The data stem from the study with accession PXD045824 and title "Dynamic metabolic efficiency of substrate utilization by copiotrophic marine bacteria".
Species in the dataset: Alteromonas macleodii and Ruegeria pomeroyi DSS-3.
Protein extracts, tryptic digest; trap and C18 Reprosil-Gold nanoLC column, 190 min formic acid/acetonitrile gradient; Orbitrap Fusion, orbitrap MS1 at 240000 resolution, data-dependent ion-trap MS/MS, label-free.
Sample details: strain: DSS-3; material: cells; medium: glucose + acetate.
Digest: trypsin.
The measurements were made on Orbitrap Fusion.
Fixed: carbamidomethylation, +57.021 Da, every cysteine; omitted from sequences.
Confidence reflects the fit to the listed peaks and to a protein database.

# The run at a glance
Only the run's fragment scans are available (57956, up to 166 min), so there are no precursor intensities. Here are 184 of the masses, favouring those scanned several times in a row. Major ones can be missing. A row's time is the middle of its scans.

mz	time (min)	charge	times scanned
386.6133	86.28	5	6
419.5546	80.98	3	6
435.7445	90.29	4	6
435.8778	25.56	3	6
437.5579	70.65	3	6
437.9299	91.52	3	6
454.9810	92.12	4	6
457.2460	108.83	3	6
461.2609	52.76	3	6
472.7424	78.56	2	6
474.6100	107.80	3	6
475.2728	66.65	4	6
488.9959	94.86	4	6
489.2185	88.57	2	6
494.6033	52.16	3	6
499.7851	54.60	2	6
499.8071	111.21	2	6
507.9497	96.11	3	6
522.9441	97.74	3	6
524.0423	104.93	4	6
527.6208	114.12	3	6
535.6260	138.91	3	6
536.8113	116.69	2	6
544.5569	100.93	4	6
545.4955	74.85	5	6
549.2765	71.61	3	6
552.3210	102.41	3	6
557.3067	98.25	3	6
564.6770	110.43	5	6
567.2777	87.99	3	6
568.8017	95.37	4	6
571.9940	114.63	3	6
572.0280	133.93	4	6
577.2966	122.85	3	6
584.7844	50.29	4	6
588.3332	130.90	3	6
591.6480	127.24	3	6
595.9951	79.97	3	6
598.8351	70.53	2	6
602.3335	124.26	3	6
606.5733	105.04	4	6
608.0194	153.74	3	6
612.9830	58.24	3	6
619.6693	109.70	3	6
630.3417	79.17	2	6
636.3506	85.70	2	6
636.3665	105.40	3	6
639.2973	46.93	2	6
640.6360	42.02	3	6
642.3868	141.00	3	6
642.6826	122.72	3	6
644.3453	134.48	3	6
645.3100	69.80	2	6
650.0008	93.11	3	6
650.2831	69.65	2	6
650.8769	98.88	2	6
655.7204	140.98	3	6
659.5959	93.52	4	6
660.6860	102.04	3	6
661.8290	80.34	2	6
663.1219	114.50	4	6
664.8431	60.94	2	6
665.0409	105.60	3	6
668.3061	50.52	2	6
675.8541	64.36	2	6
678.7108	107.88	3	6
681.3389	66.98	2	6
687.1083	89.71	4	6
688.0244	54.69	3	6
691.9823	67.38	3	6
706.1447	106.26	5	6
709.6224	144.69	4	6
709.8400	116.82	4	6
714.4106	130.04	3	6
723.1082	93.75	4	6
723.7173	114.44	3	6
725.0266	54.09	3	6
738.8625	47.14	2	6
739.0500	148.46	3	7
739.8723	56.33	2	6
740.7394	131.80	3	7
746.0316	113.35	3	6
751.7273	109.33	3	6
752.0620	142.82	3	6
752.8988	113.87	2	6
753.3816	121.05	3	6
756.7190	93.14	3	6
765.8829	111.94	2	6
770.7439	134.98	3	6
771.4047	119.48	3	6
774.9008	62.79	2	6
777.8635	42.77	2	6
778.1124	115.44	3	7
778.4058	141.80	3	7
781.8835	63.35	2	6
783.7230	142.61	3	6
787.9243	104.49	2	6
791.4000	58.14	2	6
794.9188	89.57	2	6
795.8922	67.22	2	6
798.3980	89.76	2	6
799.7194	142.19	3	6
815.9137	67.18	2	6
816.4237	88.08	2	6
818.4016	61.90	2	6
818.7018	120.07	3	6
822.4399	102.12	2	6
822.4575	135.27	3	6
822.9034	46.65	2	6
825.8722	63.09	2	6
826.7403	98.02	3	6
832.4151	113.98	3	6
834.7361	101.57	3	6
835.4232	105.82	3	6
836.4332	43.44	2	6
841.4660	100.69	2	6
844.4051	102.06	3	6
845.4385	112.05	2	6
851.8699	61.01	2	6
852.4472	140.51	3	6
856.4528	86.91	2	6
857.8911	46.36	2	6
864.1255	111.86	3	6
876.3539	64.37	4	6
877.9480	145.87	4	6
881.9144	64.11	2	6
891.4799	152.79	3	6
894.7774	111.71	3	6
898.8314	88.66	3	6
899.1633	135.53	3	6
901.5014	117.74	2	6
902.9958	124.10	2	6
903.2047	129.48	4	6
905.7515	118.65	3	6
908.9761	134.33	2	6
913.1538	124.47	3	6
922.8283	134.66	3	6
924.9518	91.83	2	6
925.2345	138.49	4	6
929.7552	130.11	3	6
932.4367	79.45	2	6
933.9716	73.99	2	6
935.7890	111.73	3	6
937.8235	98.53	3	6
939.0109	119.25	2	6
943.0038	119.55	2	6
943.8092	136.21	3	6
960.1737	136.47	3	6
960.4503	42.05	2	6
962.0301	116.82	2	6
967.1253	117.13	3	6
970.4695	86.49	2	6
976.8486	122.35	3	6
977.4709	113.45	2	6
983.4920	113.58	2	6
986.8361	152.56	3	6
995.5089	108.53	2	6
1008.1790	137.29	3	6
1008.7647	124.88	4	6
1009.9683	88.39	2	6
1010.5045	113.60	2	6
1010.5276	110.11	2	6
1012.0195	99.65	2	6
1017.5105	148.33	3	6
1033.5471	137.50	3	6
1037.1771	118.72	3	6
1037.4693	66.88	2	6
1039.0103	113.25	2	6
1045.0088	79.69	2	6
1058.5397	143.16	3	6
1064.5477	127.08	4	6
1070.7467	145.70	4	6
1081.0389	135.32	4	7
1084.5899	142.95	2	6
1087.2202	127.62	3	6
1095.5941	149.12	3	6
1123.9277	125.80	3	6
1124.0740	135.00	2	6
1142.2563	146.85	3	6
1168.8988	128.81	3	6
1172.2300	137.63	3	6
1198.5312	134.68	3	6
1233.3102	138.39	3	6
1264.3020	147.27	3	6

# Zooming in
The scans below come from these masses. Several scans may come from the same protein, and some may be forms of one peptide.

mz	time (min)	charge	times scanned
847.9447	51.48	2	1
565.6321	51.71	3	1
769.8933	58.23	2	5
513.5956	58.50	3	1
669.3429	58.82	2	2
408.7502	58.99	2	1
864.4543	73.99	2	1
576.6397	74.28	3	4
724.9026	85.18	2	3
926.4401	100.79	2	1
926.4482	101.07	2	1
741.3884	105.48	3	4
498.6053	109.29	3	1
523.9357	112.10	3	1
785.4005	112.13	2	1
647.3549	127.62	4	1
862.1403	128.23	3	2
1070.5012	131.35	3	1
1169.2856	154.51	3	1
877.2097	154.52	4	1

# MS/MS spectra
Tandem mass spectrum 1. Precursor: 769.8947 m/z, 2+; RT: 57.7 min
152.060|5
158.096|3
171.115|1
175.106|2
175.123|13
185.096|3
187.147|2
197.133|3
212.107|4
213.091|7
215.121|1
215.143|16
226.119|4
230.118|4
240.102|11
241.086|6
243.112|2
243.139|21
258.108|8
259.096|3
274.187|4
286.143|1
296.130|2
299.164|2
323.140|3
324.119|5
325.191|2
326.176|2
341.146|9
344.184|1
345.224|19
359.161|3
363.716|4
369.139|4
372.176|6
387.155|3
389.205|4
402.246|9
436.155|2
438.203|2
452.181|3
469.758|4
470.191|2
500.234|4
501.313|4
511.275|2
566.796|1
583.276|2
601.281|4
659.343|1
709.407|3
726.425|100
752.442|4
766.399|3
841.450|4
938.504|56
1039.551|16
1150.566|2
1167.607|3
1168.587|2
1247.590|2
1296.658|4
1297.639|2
Labelled peaks: 274.187 [y2] | 402.246 [y3] | 501.313 [y4] | 726.425 [y6] | 363.716 [y6^2+] | 841.450 [y7] | 938.504 [y8] | 469.758 [y8^2+] | 1039.551 [y9] | 1167.607 [y10] | 1296.658 [y11] | 372.176 [b3] | 500.234 [b4] | 601.281 [b5] | 511.275 [y9-H2O^2+] | 583.276 [b5-H2O] | 1247.590 [b11-H2O] | 344.184 [a3] | 226.119 [int. PQ] | 258.108 [int. EQ] | 341.146 [int. DPQ]
Candidate: LEEQTPDPQVQVR (prob. 0.99)
Protein: Polysaccharide biosynthesis/export protein (SPO1756, Q5LSL1)

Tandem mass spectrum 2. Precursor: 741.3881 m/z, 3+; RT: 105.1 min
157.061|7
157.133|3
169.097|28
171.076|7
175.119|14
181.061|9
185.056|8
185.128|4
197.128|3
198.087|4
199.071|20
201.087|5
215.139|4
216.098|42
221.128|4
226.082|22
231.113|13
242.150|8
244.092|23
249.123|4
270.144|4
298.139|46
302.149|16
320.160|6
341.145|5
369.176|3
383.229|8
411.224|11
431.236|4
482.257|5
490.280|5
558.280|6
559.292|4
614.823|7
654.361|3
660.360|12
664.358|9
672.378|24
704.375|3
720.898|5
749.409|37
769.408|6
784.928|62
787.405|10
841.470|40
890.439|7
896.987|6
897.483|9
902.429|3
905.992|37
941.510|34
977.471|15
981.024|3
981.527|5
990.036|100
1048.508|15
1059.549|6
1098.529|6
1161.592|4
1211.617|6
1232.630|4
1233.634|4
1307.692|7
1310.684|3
Labelled peaks: 175.119 [y1] | 431.236 [y4] | 559.292 [y5] | 672.378 [y6] | 787.405 [y7] | 902.429 [y8] | 558.280 [y10^2+] | 614.823 [y11^2+] | 664.358 [y12^2+] | 720.898 [y13^2+] | 749.409 [y14^2+] | 784.928 [y15^2+] | 841.470 [y16^2+] | 905.992 [y17^2+] | 941.510 [y18^2+] | 990.036 [y19^2+] | 660.360 [y19^3+] | 244.092 [b2] | 341.145 [b3] | 1098.529 [y10-NH3] | 1211.617 [y11-NH3] | 1310.684 [y12-NH3] | 896.987 [y17-H2O^2+] | 897.483 [y17-NH3^2+] | 981.024 [y19-H2O^2+] | 981.527 [y19-NH3^2+] | 226.082 [b2-H2O] | 216.098 [a2] | 157.133 [int. IA-CO] | 169.097 [int. PA] | 185.128 [int. IA] | 201.087 [int. AE] | 242.150 [int. LQ] | 298.139 [int. EPA] | 411.224 [int. PAEI] | 482.257 [int. PAEIA]
Candidate: NEPAEIAGLVLGRDDLQGAQR (prob. 0.99)
Protein: Polysaccharide biosynthesis/export protein (SPO1756, Q5LSL1)

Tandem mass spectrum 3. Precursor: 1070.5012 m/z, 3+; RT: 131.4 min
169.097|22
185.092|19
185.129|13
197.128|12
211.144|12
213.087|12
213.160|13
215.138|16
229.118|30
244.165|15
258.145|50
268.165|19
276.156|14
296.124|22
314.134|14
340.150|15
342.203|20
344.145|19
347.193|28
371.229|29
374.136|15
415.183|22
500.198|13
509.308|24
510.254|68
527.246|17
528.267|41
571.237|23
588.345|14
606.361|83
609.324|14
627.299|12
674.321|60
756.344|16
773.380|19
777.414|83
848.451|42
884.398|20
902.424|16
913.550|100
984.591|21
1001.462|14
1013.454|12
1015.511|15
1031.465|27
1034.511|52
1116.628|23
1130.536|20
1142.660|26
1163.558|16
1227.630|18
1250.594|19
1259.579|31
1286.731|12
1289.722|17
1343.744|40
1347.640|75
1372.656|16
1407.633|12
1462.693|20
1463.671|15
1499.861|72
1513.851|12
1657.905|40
Labelled peaks: 276.156 [y2] | 347.193 [y3] | 510.254 [y4] | 609.324 [y5] | 777.414 [y7] | 848.451 [y8] | 1034.511 [y10] | 1163.558 [y11] | 1250.594 [y12] | 1347.640 [y13] | 674.321 [y13^2+] | 627.299 [b6] | 756.344 [b7] | 884.398 [b8] | 1031.465 [b9] | 1130.536 [b10] | 1259.579 [b11] | 1372.656 [b12] | 258.145 [y2-H2O] | 340.150 [b3-H2O] | 1013.454 [b9-H2O] | 215.138 [a2] | 169.097 [int. PA] | 185.092 [int. PS] | 213.087 [int. DP] | 213.160 [int. LV] | 229.118 [int. LD] | 268.165 [int. PAV] | 296.124 [int. PSE-H2O] | 314.134 [int. PSE] | 342.203 [int. VEL] | 500.198 [int. PSEGE] | 527.246 [int. PATEQ] | 571.237 [int. PSEGEA]
Candidate: ELDPATEQFVELVEFDPSEGEAPAVYAEK (prob. 0.99)
Protein: Endolytic murein transglycosylase (mltG, Q5LR61)
Probable co-eluting peptide: ALIDDLPLFSAAPPLPPPAPK, charge 2, m/z 1070.60; its peaks: 185.129 [b2] | 244.165 [y2] | 509.308 [y5] | 528.267 [b5] | 606.361 [y6] | 913.550 [y9] | 984.591 [y10] | 1142.660 [y12] | 1289.722 [y13] | 1499.861 [y15]

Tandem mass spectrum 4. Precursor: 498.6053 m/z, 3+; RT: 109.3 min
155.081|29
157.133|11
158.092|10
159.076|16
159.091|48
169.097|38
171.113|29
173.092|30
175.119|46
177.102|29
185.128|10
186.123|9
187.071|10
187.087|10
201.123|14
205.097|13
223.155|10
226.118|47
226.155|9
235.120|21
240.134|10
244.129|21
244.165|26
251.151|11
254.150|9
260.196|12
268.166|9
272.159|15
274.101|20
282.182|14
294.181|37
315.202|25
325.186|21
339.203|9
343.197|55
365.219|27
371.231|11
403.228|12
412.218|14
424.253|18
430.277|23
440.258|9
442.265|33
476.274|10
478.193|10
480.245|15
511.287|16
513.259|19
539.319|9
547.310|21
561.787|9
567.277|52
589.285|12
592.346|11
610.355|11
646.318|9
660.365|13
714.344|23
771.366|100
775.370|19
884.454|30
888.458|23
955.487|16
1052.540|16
Labelled peaks: 294.181 [y2] | 365.219 [y3] | 480.245 [y4] | 567.277 [y5] | 714.344 [y6] | 771.366 [y7] | 884.454 [y8] | 955.487 [y9] | 1052.540 [y10] | 173.092 [b2] | 244.129 [b3] | 343.197 [b4] | 442.265 [b5] | 539.319 [b6] | 610.355 [b7] | 155.081 [b2-H2O] | 226.118 [b3-H2O] | 325.186 [b4-H2O] | 424.253 [b5-H2O] | 592.346 [b7-H2O] | 315.202 [a4] | 157.133 [int. AL-CO] | 159.076 [int. DA-CO] | 169.097 [int. PA] | 171.113 [int. AV] | 177.102 [int. GF-CO] | 185.128 [int. AL] | 187.071 [int. DA] | 205.097 [int. GF] | 254.150 [int. TAV-H2O] | 268.166 [int. VPA] | 272.159 [int. TAV] | 274.101 [int. SDA] | 282.182 [int. PAL] | 339.203 [int. PALG] | 371.231 [int. TAVV]
Candidate: ATAVVPALGFSDAFK (prob. 0.99)
Protein: Polysaccharide biosynthesis/export protein (SPO1756, Q5LSL1)

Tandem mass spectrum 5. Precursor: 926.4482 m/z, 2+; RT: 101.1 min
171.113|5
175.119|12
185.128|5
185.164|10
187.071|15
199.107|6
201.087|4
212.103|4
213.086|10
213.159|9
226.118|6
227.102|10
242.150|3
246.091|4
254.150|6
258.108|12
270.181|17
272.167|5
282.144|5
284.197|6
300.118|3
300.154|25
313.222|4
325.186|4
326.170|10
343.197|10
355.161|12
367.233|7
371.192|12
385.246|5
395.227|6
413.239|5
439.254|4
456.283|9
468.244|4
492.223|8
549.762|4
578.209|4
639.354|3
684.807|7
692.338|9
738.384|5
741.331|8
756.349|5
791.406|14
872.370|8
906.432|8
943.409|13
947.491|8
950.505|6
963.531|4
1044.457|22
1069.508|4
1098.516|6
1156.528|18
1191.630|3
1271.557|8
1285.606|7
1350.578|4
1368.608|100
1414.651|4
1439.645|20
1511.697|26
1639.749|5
Labelled peaks: 175.119 [y1] | 492.223 [y4] | 692.338 [y6] | 791.406 [y7] | 906.432 [y8] | 1156.528 [y10] | 1271.557 [y11] | 1368.608 [y12] | 684.807 [y12^2+] | 1439.645 [y13] | 187.071 [b2] | 300.154 [b3] | 413.239 [b4] | 282.144 [b3-H2O] | 395.227 [b4-H2O] | 385.246 [a4] | 171.113 [int. GL] | 185.128 [int. LA] | 213.086 [int. PD] | 284.197 [int. GLL] | 300.118 [int. PDS] | 578.209 [int. PDSYD]
Candidate: EGLLAPDSYDVTVGMER (prob. 0.90)
Protein: Endolytic murein transglycosylase (mltG, Q5LR61)

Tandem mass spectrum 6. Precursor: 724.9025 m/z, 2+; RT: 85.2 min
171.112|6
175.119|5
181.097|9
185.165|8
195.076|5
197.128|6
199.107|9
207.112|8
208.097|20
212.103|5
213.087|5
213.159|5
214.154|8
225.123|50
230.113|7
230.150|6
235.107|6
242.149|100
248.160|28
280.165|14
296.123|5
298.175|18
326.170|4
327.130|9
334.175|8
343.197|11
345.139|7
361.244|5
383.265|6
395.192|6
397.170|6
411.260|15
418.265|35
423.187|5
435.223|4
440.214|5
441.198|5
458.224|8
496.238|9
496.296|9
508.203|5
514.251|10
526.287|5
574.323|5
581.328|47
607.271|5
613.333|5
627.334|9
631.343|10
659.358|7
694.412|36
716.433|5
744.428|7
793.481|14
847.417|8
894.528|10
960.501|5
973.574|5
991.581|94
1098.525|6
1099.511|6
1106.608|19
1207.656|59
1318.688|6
Labelled peaks: 248.160 [y2] | 361.244 [y3] | 418.265 [y4] | 581.328 [y5] | 694.412 [y6] | 793.481 [y7] | 894.528 [y8] | 991.581 [y9] | 496.296 [y9^2+] | 1106.608 [y10] | 1207.656 [y11] | 242.149 [b2] | 343.197 [b3] | 458.224 [b4] | 230.150 [y2-H2O] | 973.574 [y9-H2O] | 1318.688 [y12-NH3] | 659.358 [y12-H2O^2+] | 225.123 [b2-NH3] | 326.170 [b3-NH3] | 440.214 [b4-H2O] | 441.198 [b4-NH3] | 214.154 [a2] | 171.112 [int. GI] | 181.097 [int. PT-H2O] | 185.165 [int. VI-CO] | 199.107 [int. PT] | 212.103 [int. QT-H2O] | 213.087 [int. DP] | 213.159 [int. VI] | 230.113 [int. QT] | 280.165 [int. PTV-H2O] | 298.175 [int. PTV] | 327.130 [int. QTD-H2O] | 334.175 [int. IYG] | 345.139 [int. QTD] | 411.260 [int. PTVI] | 435.223 [int. YGIT] | 574.323 [int. PTVIY] | 631.343 [int. PTVIYG]
Candidate: LQTDPTVIYGITK (prob. 0.99)
Protein: Endolytic murein transglycosylase (mltG, Q5LR61)

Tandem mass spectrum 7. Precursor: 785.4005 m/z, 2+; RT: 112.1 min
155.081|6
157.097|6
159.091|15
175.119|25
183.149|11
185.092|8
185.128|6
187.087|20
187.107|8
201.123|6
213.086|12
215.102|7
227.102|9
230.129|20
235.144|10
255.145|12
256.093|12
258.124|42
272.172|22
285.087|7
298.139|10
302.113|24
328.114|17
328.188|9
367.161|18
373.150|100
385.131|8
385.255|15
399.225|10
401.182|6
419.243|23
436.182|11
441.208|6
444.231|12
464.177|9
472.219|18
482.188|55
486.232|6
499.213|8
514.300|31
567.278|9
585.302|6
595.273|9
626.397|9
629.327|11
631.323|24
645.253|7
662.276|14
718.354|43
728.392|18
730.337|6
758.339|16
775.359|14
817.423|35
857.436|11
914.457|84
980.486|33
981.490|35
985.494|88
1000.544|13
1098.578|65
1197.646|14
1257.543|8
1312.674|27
Labelled peaks: 175.119 [y1] | 272.172 [y2] | 385.255 [y3] | 514.300 [y4] | 629.327 [y5] | 728.392 [y6] | 857.436 [y7] | 914.457 [y8] | 985.494 [y9] | 1098.578 [y10] | 1197.646 [y11] | 1312.674 [y12] | 258.124 [b2] | 373.150 [b3] | 472.219 [b4] | 585.302 [b5] | 255.145 [y2-NH3] | 230.129 [a2] | 185.128 [int. LA] | 187.107 [int. DV-CO] | 215.102 [int. DV] | 302.113 [int. WD] | 328.188 [int. DVL] | 399.225 [int. DVLA] | 401.182 [int. WDV] | 159.091 [Imm-W]
Candidate: AWDVLAGEVDELPR (prob. 0.99)
Protein: Endolytic murein transglycosylase (mltG, Q5LR61)

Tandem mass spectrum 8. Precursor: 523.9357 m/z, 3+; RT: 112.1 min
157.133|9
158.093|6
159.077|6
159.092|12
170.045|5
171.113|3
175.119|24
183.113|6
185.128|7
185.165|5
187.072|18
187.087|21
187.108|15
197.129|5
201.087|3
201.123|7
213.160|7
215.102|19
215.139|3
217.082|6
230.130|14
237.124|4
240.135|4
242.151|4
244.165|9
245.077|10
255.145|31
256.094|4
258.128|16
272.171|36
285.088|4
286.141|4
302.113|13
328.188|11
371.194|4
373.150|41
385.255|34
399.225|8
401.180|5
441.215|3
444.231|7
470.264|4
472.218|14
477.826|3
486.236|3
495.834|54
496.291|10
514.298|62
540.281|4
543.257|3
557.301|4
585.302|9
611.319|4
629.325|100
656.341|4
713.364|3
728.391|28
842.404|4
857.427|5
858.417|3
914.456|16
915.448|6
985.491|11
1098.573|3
Same neutral mass as scan 7, at another charge and at about the same time. Shared peaks include scan 7's y3, y4, y5, y6, y7, y8, y9 and y10.
Labelled peaks: 175.119 [y1] | 272.171 [y2] | 385.255 [y3] | 514.298 [y4] | 629.325 [y5] | 728.391 [y6] | 857.427 [y7] | 914.456 [y8] | 985.491 [y9] | 1098.573 [y10] | 373.150 [b3] | 472.218 [b4] | 585.302 [b5] | 656.341 [b6] | 713.364 [b7] | 842.404 [b8] | 158.093 [y1-NH3] | 255.145 [y2-NH3] | 496.291 [y4-H2O] | 611.319 [y5-H2O] | 230.130 [a2] | 157.133 [int. LA-CO] | 159.077 [int. GE-CO] | 185.128 [int. LA] | 185.165 [int. VL-CO] | 187.072 [int. GE] | 187.108 [int. DV-CO] | 213.160 [int. VL] | 215.102 [int. DV] | 217.082 [int. DE-CO] | 242.151 [int. LAG] | 245.077 [int. DE] | 286.141 [int. GEV] | 302.113 [int. WD] | 328.188 [int. DVL] | 371.194 [int. LAGE] | 399.225 [int. DVLA] | 401.180 [int. WDV] | 159.092 [Imm-W]
Candidate: AWDVLAGEVDELPR (prob. 0.99)
Protein: Endolytic murein transglycosylase (mltG, Q5LR61)

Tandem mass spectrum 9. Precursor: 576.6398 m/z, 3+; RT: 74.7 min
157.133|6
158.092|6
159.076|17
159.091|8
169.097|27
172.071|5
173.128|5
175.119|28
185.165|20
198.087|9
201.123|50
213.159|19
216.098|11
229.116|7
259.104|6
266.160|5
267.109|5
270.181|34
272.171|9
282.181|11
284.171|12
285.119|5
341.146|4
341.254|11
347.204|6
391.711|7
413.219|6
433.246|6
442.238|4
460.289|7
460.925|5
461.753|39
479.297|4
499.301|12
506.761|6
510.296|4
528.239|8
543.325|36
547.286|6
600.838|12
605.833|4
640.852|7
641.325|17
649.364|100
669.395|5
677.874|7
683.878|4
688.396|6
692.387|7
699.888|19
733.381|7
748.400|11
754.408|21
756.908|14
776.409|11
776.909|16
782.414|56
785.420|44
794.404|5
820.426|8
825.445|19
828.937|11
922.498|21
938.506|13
Labelled peaks: 175.119 [y1] | 347.204 [y3] | 460.289 [y4] | 688.396 [y6] | 479.297 [y8^2+] | 543.325 [y9^2+] | 600.838 [y10^2+] | 649.364 [y11^2+] | 699.888 [y12^2+] | 756.908 [y13^2+] | 785.420 [y14^2+] | 828.937 [y15^2+] | 159.076 [b2] | 216.098 [b3] | 528.239 [b6] | 158.092 [y1-NH3] | 640.852 [y11-NH3^2+] | 748.400 [y13-NH3^2+] | 776.409 [y14-H2O^2+] | 776.909 [y14-NH3^2+] | 820.426 [y15-NH3^2+] | 198.087 [b3-H2O] | 172.071 [int. GN] | 185.165 [int. VI-CO] | 201.123 [int. EV-CO] | 213.159 [int. VI] | 229.116 [int. EV] | 259.104 [int. SGN] | 341.146 [int. PDQ]
Candidate: ASGNTPDQLREVITAR (prob. 0.99)
Protein: Polysaccharide biosynthesis/export protein (SPO1756, Q5LSL1)

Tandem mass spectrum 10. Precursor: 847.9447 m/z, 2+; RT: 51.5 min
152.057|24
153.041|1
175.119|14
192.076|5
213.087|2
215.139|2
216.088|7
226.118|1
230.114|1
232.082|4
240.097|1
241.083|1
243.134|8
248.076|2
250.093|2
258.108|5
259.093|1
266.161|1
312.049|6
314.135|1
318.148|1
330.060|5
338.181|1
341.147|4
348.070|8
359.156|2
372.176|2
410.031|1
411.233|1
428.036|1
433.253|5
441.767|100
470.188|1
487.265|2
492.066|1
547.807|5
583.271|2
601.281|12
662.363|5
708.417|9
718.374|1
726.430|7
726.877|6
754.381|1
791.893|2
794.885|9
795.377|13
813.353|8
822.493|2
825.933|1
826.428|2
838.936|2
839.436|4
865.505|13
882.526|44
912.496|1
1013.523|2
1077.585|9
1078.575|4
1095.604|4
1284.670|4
Compared with scan 1, this peptide measures about 156.10 Da heavier. Shared peaks include scan 1's b3 and b5. Moved by the same mass, divided by the ion's charge: that scan's y6 to 882.526 (y7 here), y6^2+ to 441.767 (y7^2+ here), y8^2+ to 547.807 (y9^2+ here).
Labelled peaks: 175.119 [y1] | 882.526 [y7] | 441.767 [y7^2+] | 547.807 [y9^2+] | 662.363 [y11^2+] | 726.877 [y12^2+] | 243.134 [b2] | 372.176 [b3] | 601.281 [b5] | 865.505 [y7-NH3] | 433.253 [y7-NH3^2+] | 1077.585 [y9-NH3] | 718.374 [y12-NH3^2+] | 583.271 [b5-H2O] | 215.139 [a2] | 838.936 [parent-H2O^2+] | 839.436 [parent-NH3^2+] | 213.087 [int. PD] | 226.118 [int. PQ] | 230.114 [int. QT] | 240.097 [int. EQ-H2O] | 241.083 [int. EE-H2O] | 258.108 [int. EQ] | 259.093 [int. EE] | 314.135 [int. TPD] | 341.147 [int. DPQ] | 359.156 [int. EQT] | 708.417 [int. PQVQVR]
Candidate: LEEQTPDPQVQVRR (prob. 0.90)
Protein: Polysaccharide biosynthesis/export protein (SPO1756, Q5LSL1)

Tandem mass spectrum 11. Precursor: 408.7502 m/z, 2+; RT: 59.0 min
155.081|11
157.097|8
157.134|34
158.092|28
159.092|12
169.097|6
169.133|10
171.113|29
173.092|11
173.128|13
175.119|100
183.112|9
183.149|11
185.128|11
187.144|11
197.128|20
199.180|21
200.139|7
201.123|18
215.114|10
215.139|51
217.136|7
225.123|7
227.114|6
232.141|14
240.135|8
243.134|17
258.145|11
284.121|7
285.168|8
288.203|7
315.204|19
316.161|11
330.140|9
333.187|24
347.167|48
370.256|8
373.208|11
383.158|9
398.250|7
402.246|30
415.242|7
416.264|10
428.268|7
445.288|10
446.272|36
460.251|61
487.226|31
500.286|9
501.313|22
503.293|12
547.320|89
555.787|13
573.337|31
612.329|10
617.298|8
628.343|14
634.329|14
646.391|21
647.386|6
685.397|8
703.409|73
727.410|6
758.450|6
Labelled peaks: 175.119 [y1] | 232.141 [y2] | 333.187 [y3] | 446.272 [y4] | 547.320 [y5] | 646.391 [y6] | 703.409 [y7] | 171.113 [b2] | 158.092 [y1-NH3] | 215.114 [y2-NH3] | 316.161 [y3-NH3] | 685.397 [y7-H2O] | 240.135 [int. GVT-H2O] | 258.145 [int. GVT] | 373.208 [int. TLTG]
Candidate: LGVTLTGR (prob. 0.99)
Protein: Transcriptional regulator, ArsR family (SPO3809, Q5LLW2)

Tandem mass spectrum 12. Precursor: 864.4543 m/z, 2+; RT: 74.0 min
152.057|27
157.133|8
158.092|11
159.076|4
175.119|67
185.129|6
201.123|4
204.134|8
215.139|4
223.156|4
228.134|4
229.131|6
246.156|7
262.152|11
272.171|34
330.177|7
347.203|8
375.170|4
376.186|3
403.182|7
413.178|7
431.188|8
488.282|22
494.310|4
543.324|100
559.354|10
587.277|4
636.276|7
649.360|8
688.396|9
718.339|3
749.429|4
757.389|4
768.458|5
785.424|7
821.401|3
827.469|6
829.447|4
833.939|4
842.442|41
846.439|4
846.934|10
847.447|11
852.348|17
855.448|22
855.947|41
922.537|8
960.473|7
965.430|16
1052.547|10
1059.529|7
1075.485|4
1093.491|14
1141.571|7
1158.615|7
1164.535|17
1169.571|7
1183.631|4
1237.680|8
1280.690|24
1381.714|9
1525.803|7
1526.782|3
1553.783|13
Same neutral mass as scan 9, in a different charge state. Recurring here: that scan's b2, y1, y3, y6, y9^2+, y11^2+ and y14^2+.
Labelled peaks: 175.119 [y1] | 246.156 [y2] | 347.203 [y3] | 559.354 [y5] | 688.396 [y6] | 543.324 [y9^2+] | 649.360 [y11^2+] | 785.424 [y14^2+] | 159.076 [b2] | 431.188 [b5] | 1381.714 [b13] | 1553.783 [b15] | 158.092 [y1-NH3] | 229.131 [y2-NH3] | 330.177 [y3-NH3] | 827.469 [y7-NH3] | 1183.631 [y10-NH3] | 1280.690 [y11-NH3] | 413.178 [b5-H2O] | 1525.803 [a15] | 855.448 [parent-H2O^2+] | 855.947 [parent-NH3^2+] | 215.139 [int. IT]
Candidate: ASGNTPDQLREVITAR (prob. 0.99)
Protein: Polysaccharide biosynthesis/export protein (SPO1756, Q5LSL1)
Probable co-eluting peptide: ISSDYAQLSEMQDSR, charge 2, m/z 865.39; its peaks: 201.123 [b2] | 262.152 [y2] | 403.182 [b4] | 636.276 [y5] | 852.348 [y7] | 965.430 [y8] | 1093.491 [y9] | 1164.535 [y10]

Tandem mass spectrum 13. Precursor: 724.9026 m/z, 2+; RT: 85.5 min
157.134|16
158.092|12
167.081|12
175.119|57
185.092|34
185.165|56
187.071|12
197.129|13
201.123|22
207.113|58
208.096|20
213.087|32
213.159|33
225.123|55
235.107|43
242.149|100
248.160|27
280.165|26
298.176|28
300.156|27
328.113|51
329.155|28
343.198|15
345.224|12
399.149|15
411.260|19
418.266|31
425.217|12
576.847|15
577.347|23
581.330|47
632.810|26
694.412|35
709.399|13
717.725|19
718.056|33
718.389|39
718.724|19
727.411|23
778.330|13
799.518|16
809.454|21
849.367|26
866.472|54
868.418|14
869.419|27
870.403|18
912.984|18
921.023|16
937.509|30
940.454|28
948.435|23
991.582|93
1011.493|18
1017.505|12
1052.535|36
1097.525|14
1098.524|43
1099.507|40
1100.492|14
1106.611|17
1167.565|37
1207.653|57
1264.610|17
Same precursor as scan 6 and at about the same time. Shared peaks include scan 6's b3, y2, y4, y5, y6, y9, y10 and y11.
Labelled peaks: 248.160 [y2] | 418.266 [y4] | 581.330 [y5] | 694.412 [y6] | 991.582 [y9] | 1106.611 [y10] | 1207.653 [y11] | 242.149 [b2] | 343.198 [b3] | 225.123 [b2-NH3] | 280.165 [int. PTV-H2O] | 298.176 [int. PTV] | 411.260 [int. PTVI]
Candidate: LQTDPTVIYGITK (prob. 0.99)
Protein: Endolytic murein transglycosylase (mltG, Q5LR61)

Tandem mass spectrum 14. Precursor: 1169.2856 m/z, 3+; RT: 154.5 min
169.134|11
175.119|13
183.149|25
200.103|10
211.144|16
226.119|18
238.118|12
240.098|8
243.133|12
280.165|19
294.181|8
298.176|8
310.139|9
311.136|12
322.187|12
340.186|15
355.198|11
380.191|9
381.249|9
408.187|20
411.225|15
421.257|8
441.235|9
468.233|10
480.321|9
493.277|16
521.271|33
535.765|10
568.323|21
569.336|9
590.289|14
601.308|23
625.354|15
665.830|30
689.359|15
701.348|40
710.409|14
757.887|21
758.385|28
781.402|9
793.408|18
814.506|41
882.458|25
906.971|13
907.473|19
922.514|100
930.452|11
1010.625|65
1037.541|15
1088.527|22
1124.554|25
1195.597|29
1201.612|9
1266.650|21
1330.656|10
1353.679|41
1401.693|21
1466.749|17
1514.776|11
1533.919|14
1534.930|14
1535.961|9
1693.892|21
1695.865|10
Labelled peaks: 175.119 [y1] | 322.187 [y2] | 421.257 [y3] | 568.323 [y4] | 922.514 [y8] | 1037.541 [y9] | 1195.597 [y11] | 1266.650 [y12] | 1353.679 [y13] | 1466.749 [y14] | 1693.892 [y17] | 930.452 [b8] | 1088.527 [b10] | 1201.612 [b11] | 1330.656 [b12] | 1401.693 [b13] | 1514.776 [b14] | 1695.865 [b16-H2O] | 169.134 [a2] | 355.198 [int. PTGV]
Candidate: VPFETQDLSALEAIAQVGGLISAASDPTGVFVFR (prob. 0.90)
Protein: Polysaccharide biosynthesis/export protein (SPO1756, Q5LSL1)

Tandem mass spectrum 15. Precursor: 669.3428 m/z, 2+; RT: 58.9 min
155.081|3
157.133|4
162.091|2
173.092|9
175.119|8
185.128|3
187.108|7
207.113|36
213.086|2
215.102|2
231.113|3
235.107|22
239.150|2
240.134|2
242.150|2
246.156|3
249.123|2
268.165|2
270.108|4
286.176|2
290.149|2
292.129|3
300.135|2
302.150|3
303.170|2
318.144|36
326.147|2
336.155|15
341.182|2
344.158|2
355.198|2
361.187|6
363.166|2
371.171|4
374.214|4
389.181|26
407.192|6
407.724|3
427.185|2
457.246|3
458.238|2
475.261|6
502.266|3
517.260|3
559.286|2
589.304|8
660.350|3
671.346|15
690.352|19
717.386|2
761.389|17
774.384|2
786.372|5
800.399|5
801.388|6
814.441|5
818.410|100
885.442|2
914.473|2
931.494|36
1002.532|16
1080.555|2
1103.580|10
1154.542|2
Labelled peaks: 175.119 [y1] | 246.156 [y2] | 374.214 [y3] | 475.261 [y4] | 589.304 [y5] | 690.352 [y6] | 761.389 [y7] | 818.410 [y8] | 931.494 [y9] | 1002.532 [y10] | 1103.580 [y11] | 235.107 [b2] | 336.155 [b3] | 407.192 [b4] | 457.246 [y4-H2O] | 458.238 [y4-NH3] | 800.399 [y8-H2O] | 801.388 [y8-NH3] | 914.473 [y9-NH3] | 318.144 [b3-H2O] | 389.181 [b4-H2O] | 502.266 [b5-H2O] | 559.286 [b6-H2O] | 207.113 [a2] | 155.081 [int. TA-H2O] | 173.092 [int. TA] | 231.113 [int. FT-H2O] | 249.123 [int. FT] | 268.165 [int. TAL-H2O] | 286.176 [int. TAL] | 326.147 [int. NTQ-H2O] | 344.158 [int. NTQ]
Candidate: SFTALGATNTQAR (prob. 0.99)
Protein: Polysaccharide biosynthesis/export protein (SPO1756, Q5LSL1)
Probable co-eluting peptide: ALGPDVDPAEAQR, charge 2, m/z 669.84; its peaks: 185.128 [b2] | 242.150 [b3] | 671.346 [y6] | 786.372 [y7] | 885.442 [y8] | 1154.542 [y11]

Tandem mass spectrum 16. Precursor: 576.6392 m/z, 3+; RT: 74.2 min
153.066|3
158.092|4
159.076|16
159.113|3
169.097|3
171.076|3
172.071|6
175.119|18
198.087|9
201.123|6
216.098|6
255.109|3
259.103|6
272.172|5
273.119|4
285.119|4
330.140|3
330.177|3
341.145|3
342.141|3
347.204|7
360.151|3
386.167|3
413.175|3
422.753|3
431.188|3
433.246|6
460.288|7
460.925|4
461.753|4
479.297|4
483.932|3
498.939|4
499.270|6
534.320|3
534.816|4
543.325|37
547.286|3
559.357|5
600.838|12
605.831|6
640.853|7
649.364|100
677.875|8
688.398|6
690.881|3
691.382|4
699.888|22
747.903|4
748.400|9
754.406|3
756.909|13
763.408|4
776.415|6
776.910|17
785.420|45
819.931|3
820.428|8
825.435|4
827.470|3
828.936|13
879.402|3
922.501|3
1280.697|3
The same neutral mass as scan 12, in a different charge state and at about the same time. The peaks in common include scan 12's b5, y1, y3, y5, y6, y9^2+, y11^2+ and y14^2+.
Labelled peaks: 175.119 [y1] | 347.204 [y3] | 460.288 [y4] | 559.357 [y5] | 688.398 [y6] | 422.753 [y7^2+] | 479.297 [y8^2+] | 543.325 [y9^2+] | 600.838 [y10^2+] | 649.364 [y11^2+] | 699.888 [y12^2+] | 756.909 [y13^2+] | 785.420 [y14^2+] | 828.936 [y15^2+] | 159.076 [b2] | 216.098 [b3] | 330.140 [b4] | 431.188 [b5] | 158.092 [y1-NH3] | 330.177 [y3-NH3] | 827.470 [y7-NH3] | 534.320 [y9-H2O^2+] | 534.816 [y9-NH3^2+] | 1280.697 [y11-NH3] | 640.853 [y11-NH3^2+] | 690.881 [y12-H2O^2+] | 691.382 [y12-NH3^2+] | 747.903 [y13-H2O^2+] | 748.400 [y13-NH3^2+] | 776.415 [y14-H2O^2+] | 776.910 [y14-NH3^2+] | 819.931 [y15-H2O^2+] | 820.428 [y15-NH3^2+] | 198.087 [b3-H2O] | 413.175 [b5-H2O] | 172.071 [int. GN] | 255.109 [int. GNT-H2O] | 259.103 [int. SGN] | 273.119 [int. GNT] | 341.145 [int. PDQ] | 360.151 [int. SGNT]
Candidate: ASGNTPDQLREVITAR (prob. 0.99)
Protein: Polysaccharide biosynthesis/export protein (SPO1756, Q5LSL1)

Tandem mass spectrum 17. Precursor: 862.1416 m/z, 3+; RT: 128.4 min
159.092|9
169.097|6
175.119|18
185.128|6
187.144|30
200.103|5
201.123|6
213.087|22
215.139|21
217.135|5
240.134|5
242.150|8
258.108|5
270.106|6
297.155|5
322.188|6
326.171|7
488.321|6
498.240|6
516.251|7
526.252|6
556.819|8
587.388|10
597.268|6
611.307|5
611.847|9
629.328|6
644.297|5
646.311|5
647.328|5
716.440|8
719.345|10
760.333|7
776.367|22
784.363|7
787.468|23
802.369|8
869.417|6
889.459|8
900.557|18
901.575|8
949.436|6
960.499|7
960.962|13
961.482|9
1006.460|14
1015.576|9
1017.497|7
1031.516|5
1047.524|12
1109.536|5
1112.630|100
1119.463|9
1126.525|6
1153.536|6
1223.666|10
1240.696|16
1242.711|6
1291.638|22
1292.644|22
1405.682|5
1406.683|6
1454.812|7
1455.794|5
Labelled peaks: 175.119 [y1] | 488.321 [y4] | 587.388 [y5] | 716.440 [y6] | 787.468 [y7] | 900.557 [y8] | 1015.576 [y9] | 1112.630 [y10] | 556.819 [y10^2+] | 1240.696 [y11] | 1454.812 [y13] | 215.139 [b2] | 1031.516 [b11] | 1223.666 [y11-NH3] | 611.847 [y11-H2O^2+] | 516.251 [b5-H2O] | 629.328 [b6-H2O] | 187.144 [a2] | 185.128 [int. LA] | 200.103 [int. AQ] | 201.123 [int. LS] | 213.087 [int. PD] | 242.150 [int. IQ] | 326.171 [int. PDI] | 526.252 [int. PDIAE]
Candidate: TLSTMLAQAGGVTIQPDIAEVTVIR (prob. 0.99)
Protein: Polysaccharide biosynthesis/export protein (SPO1756, Q5LSL1)

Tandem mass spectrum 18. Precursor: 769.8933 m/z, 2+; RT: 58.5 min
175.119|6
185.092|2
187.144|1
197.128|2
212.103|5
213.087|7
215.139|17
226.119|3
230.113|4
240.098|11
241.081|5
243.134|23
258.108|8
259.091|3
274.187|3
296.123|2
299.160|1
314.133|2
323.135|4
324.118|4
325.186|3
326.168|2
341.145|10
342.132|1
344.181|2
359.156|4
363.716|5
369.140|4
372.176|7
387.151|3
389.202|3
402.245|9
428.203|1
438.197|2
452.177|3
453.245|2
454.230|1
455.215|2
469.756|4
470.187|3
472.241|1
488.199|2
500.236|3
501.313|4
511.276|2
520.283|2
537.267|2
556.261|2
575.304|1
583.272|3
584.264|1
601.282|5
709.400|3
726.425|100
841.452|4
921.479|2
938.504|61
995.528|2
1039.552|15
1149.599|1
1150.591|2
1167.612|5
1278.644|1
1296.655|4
The same precursor as scan 1. Recurring here: scan 1's y6, y6^2+, y7, y8, y8^2+, y9, y10 and y11.
Labelled peaks: 175.119 [y1] | 274.187 [y2] | 402.245 [y3] | 501.313 [y4] | 726.425 [y6] | 363.716 [y6^2+] | 841.452 [y7] | 938.504 [y8] | 469.756 [y8^2+] | 1039.552 [y9] | 520.283 [y9^2+] | 1167.612 [y10] | 1296.655 [y11] | 243.134 [b2] | 372.176 [b3] | 500.236 [b4] | 601.282 [b5] | 709.400 [y6-NH3] | 921.479 [y8-NH3] | 511.276 [y9-H2O^2+] | 1149.599 [y10-H2O] | 1150.591 [y10-NH3] | 575.304 [y10-H2O^2+] | 1278.644 [y11-H2O] | 583.272 [b5-H2O] | 215.139 [a2] | 344.181 [a3] | 472.241 [a4] | 185.092 [int. PD-CO] | 212.103 [int. QT-H2O] | 213.087 [int. PD] | 226.119 [int. PQ] | 230.113 [int. QT] | 240.098 [int. EQ-H2O] | 241.081 [int. EE-H2O] | 258.108 [int. EQ] | 259.091 [int. EE] | 296.123 [int. TPD-H2O] | 314.133 [int. TPD] | 325.186 [int. PQV] | 341.145 [int. DPQ] | 359.156 [int. EQT] | 369.140 [int. EEQ-H2O] | 387.151 [int. EEQ] | 438.197 [int. PDPQ] | 453.245 [int. PQVQ] | 488.199 [int. EEQT] | 537.267 [int. PDPQV]
Candidate: LEEQTPDPQVQVR (prob. 0.99)
Protein: Polysaccharide biosynthesis/export protein (SPO1756, Q5LSL1)

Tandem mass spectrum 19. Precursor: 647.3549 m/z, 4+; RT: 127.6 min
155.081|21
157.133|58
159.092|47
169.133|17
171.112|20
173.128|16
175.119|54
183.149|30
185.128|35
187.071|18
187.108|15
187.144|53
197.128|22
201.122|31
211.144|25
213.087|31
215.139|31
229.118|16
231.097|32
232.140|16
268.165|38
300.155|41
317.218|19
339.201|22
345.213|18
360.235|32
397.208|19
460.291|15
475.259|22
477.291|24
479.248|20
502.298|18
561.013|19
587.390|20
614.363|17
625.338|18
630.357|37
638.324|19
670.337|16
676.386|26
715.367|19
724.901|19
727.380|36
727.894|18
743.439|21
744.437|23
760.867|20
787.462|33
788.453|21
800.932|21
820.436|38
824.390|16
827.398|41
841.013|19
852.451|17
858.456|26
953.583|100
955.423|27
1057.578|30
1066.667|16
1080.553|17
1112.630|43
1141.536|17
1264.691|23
Labelled peaks: 175.119 [y1] | 587.390 [y5] | 787.462 [y7] | 1112.630 [y10] | 215.139 [b2] | 197.128 [b2-H2O] | 187.144 [a2]
Candidate: TLSSM[+15.9949]LAQAGGVTIQPDIAEVTVIR (prob. 0.50)
Protein: a variant or close relative of Polysaccharide biosynthesis/export protein (SPO1756, Q5LSL1), if the peptide is right
Probable co-eluting peptide: ALDLPDRLALADALWQSDIHEAR, charge 4, m/z 648.09; its peaks: 185.128 [b2] | 300.155 [b3] | 625.338 [y5] | 827.398 [y7] | 1141.536 [y9] | 1264.691 [b12]

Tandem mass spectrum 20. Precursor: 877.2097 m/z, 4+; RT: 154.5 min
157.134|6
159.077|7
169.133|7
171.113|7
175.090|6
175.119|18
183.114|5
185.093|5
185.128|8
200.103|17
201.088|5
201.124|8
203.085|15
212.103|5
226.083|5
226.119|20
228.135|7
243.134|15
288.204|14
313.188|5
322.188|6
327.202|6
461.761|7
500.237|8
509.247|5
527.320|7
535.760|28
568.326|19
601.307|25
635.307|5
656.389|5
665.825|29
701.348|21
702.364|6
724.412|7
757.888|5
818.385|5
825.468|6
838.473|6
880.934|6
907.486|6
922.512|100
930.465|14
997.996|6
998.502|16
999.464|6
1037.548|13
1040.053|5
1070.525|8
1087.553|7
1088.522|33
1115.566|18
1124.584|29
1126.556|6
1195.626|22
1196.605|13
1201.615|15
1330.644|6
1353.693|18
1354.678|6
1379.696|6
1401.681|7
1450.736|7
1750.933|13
The same neutral mass as scan 14, at another charge and at about the same time. Shared peaks include that scan's b12, b13, y1, y2, y4, y8, y9 and y13.
Labelled peaks: 175.119 [y1] | 322.188 [y2] | 568.326 [y4] | 724.412 [y6] | 825.468 [y7] | 922.512 [y8] | 461.761 [y8^2+] | 1037.548 [y9] | 1124.584 [y10] | 1195.626 [y11] | 1353.693 [y13] | 930.465 [b8] | 1088.522 [b10] | 1201.615 [b11] | 1330.644 [b12] | 1401.681 [b13] | 999.464 [b9-H2O] | 1070.525 [b10-H2O] | 169.133 [a2] | 157.134 [int. AL-CO] | 159.077 [int. SA] | 171.113 [int. GL] | 183.114 [int. LS-H2O] | 185.128 [int. AL] | 200.103 [int. AQ] | 201.088 [int. EA] | 201.124 [int. LS] | 228.135 [int. QV] | 243.134 [int. LE] | 313.188 [int. IAQ] | 327.202 [int. VGGL]
Candidate: VPFETQDLSALEAIAQVGGLISAASDPTGVFVFR (prob. 0.90)
Protein: Polysaccharide biosynthesis/export protein (SPO1756, Q5LSL1)

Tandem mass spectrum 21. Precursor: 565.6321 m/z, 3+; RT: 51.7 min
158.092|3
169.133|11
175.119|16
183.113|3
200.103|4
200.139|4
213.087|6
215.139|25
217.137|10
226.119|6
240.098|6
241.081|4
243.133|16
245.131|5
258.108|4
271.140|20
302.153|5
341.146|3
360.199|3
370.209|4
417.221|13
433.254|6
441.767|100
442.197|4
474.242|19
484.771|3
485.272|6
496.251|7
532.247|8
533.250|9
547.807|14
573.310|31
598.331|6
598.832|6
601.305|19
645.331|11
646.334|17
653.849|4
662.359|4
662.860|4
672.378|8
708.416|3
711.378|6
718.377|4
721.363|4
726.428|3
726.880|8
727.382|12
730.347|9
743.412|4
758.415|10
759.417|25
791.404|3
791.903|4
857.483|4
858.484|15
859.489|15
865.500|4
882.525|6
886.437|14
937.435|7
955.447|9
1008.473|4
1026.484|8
Same neutral mass as scan 10, in a different charge state and at about the same time. Recurring here: that scan's b2, y1, y7, y7^2+, y9^2+, y11^2+ and y12^2+.
Labelled peaks: 175.119 [y1] | 882.525 [y7] | 441.767 [y7^2+] | 547.807 [y9^2+] | 598.331 [y10^2+] | 662.359 [y11^2+] | 726.880 [y12^2+] | 791.404 [y13^2+] | 243.133 [b2] | 158.092 [y1-NH3] | 865.500 [y7-NH3] | 433.254 [y7-NH3^2+] | 653.849 [y11-NH3^2+] | 215.139 [a2] | 341.146 [int. DPQ] | 708.416 [int. PQVQVR] | 598.832 [y10^2+ 13C] | 662.860 [y11^2+ 13C] | 727.382 [y12^2+ 13C] | 791.903 [y13^2+ 13C]
Candidate: LEEQTPDPQVQVRR (prob. 0.99)
Protein: Polysaccharide biosynthesis/export protein (SPO1756, Q5LSL1)
Probable co-eluting peptide: AAQVLLDNGAR, charge 2, m/z 564.31; its peaks: 271.140 [b3] | 370.209 [b4] | 417.221 [y4] | 532.247 [y5] | 645.331 [y6] | 758.415 [y7] | 857.483 [y8]

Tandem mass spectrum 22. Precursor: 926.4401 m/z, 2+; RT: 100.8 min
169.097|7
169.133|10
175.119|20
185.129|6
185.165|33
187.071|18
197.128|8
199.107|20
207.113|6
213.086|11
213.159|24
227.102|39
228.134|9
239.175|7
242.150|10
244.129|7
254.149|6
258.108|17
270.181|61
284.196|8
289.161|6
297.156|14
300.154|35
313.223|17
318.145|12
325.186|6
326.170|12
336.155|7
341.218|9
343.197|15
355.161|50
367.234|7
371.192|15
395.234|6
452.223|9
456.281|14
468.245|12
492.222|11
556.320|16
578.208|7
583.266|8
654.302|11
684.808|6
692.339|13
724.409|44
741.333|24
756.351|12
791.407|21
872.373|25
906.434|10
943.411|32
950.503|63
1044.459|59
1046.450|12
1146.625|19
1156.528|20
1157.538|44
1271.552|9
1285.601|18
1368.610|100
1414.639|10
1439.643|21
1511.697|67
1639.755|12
The same precursor as scan 5 and at about the same time. Shared peaks include that scan's y6, y7, y8, y10, y11, y12, y12^2+ and y13.
Labelled peaks: 175.119 [y1] | 492.222 [y4] | 692.339 [y6] | 791.407 [y7] | 906.434 [y8] | 1156.528 [y10] | 1271.552 [y11] | 1368.610 [y12] | 684.808 [y12^2+] | 1439.643 [y13] | 187.071 [b2] | 300.154 [b3] | 284.196 [int. GLL] | 578.208 [int. PDSYD]
Candidate: EGLLAPDSYDVTVGMER (prob. 0.99)
Protein: Endolytic murein transglycosylase (mltG, Q5LR61)
Probable co-eluting peptide: SFTVQSAGSPAQLIDQPVPEPAPGQVR, charge 3, m/z 926.15; its peaks: 336.155 [b3] | 556.320 [y5] | 724.409 [y7] | 950.503 [y9] | 1146.625 [y11]

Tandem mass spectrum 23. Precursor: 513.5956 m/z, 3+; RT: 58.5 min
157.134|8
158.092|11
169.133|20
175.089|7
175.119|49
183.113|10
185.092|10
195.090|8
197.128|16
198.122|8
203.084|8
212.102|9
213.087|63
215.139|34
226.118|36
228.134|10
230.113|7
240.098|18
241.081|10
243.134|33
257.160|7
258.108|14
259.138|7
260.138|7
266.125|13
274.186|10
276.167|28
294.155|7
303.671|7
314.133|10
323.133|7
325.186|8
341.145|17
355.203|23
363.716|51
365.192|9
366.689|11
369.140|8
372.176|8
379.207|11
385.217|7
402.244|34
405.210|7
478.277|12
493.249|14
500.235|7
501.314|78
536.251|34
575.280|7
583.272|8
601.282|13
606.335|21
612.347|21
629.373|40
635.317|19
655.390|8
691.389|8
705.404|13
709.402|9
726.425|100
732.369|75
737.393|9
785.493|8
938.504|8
The same neutral mass as scan 18, at another charge and at about the same time. Recurring here: scan 18's b5, y1, y2, y3, y4, y6, y6^2+ and y8.
Labelled peaks: 175.119 [y1] | 274.186 [y2] | 402.244 [y3] | 501.314 [y4] | 629.373 [y5] | 726.425 [y6] | 363.716 [y6^2+] | 938.504 [y8] | 243.134 [b2] | 372.176 [b3] | 500.235 [b4] | 601.282 [b5] | 158.092 [y1-NH3] | 257.160 [y2-NH3] | 385.217 [y3-NH3] | 612.347 [y5-NH3] | 709.402 [y6-NH3] | 355.203 [y6-NH3^2+] | 583.272 [b5-H2O] | 215.139 [a2] | 185.092 [int. PD-CO] | 198.122 [int. PQ-CO] | 212.102 [int. QT-H2O] | 213.087 [int. PD] | 226.118 [int. PQ] | 228.134 [int. QV] | 230.113 [int. QT] | 240.098 [int. EQ-H2O] | 258.108 [int. EQ] | 314.133 [int. TPD] | 325.186 [int. PQV] | 341.145 [int. DPQ]
Candidate: LEEQTPDPQVQVR (prob. 0.90)
Protein: Polysaccharide biosynthesis/export protein (SPO1756, Q5LSL1)
Probable co-eluting peptide: IAGHVQVTPVMETR, charge 3, m/z 513.28; its peaks: 276.167 [y2] | 379.207 [b4] | 405.210 [y3] | 478.277 [b5] | 536.251 [y4] | 606.335 [b6] | 635.317 [y5] | 705.404 [b7] | 732.369 [y6]

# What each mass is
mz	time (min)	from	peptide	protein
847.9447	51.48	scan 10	LEEQTPDPQVQVRR	Polysaccharide biosynthesis/export protein (Q5LSL1)
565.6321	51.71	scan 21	LEEQTPDPQVQVRR	Polysaccharide biosynthesis/export protein (Q5LSL1)
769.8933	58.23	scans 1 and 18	LEEQTPDPQVQVR	Polysaccharide biosynthesis/export protein (Q5LSL1)
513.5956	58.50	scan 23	LEEQTPDPQVQVR	Polysaccharide biosynthesis/export protein (Q5LSL1)
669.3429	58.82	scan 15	SFTALGATNTQAR	Polysaccharide biosynthesis/export protein (Q5LSL1)
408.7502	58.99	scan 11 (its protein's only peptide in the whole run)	LGVTLTGR	Transcriptional regulator, ArsR family (Q5LLW2) (rests on one peptide)
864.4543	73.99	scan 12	ASGNTPDQLREVITAR	Polysaccharide biosynthesis/export protein (Q5LSL1)
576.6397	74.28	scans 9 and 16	ASGNTPDQLREVITAR	Polysaccharide biosynthesis/export protein (Q5LSL1)
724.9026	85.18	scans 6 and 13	LQTDPTVIYGITK	mltG
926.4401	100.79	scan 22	EGLLAPDSYDVTVGMER	mltG
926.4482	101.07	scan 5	EGLLAPDSYDVTVGMER	mltG
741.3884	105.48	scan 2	NEPAEIAGLVLGRDDLQGAQR	Polysaccharide biosynthesis/export protein (Q5LSL1)
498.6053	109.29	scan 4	ATAVVPALGFSDAFK	Polysaccharide biosynthesis/export protein (Q5LSL1)
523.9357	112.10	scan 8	AWDVLAGEVDELPR	mltG
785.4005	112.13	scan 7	AWDVLAGEVDELPR	mltG
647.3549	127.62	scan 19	TLSSM[+15.9949]LAQAGGVTIQPDIAEVTVIR (uncertain)	a variant or close relative of Polysaccharide biosynthesis/export protein (Q5LSL1), if the peptide is right
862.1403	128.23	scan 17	TLSTMLAQAGGVTIQPDIAEVTVIR	Polysaccharide biosynthesis/export protein (Q5LSL1)
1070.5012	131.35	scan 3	ELDPATEQFVELVEFDPSEGEAPAVYAEK	mltG
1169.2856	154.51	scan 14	VPFETQDLSALEAIAQVGGLISAASDPTGVFVFR	Polysaccharide biosynthesis/export protein (Q5LSL1)
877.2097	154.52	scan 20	VPFETQDLSALEAIAQVGGLISAASDPTGVFVFR	Polysaccharide biosynthesis/export protein (Q5LSL1)

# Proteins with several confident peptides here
- Scans 1, 2, 4, 9, 10, 12, 14, 15, 16, 17, 18, 20, 21 and 23: 8 peptides of Polysaccharide biosynthesis/export protein (SPO1756, Q5LSL1). These scans cover residues 59-73, 133-162, 190-214 and 250-317 of its 377 residues. Scan 19 may belong here too.
- Scans 3, 5, 6, 7, 8, 13 and 22: 4 peptides of Endolytic murein transglycosylase (mltG, Q5LR61). These scans cover residues 130-158, 185-215 and 283-295 of its 384 residues.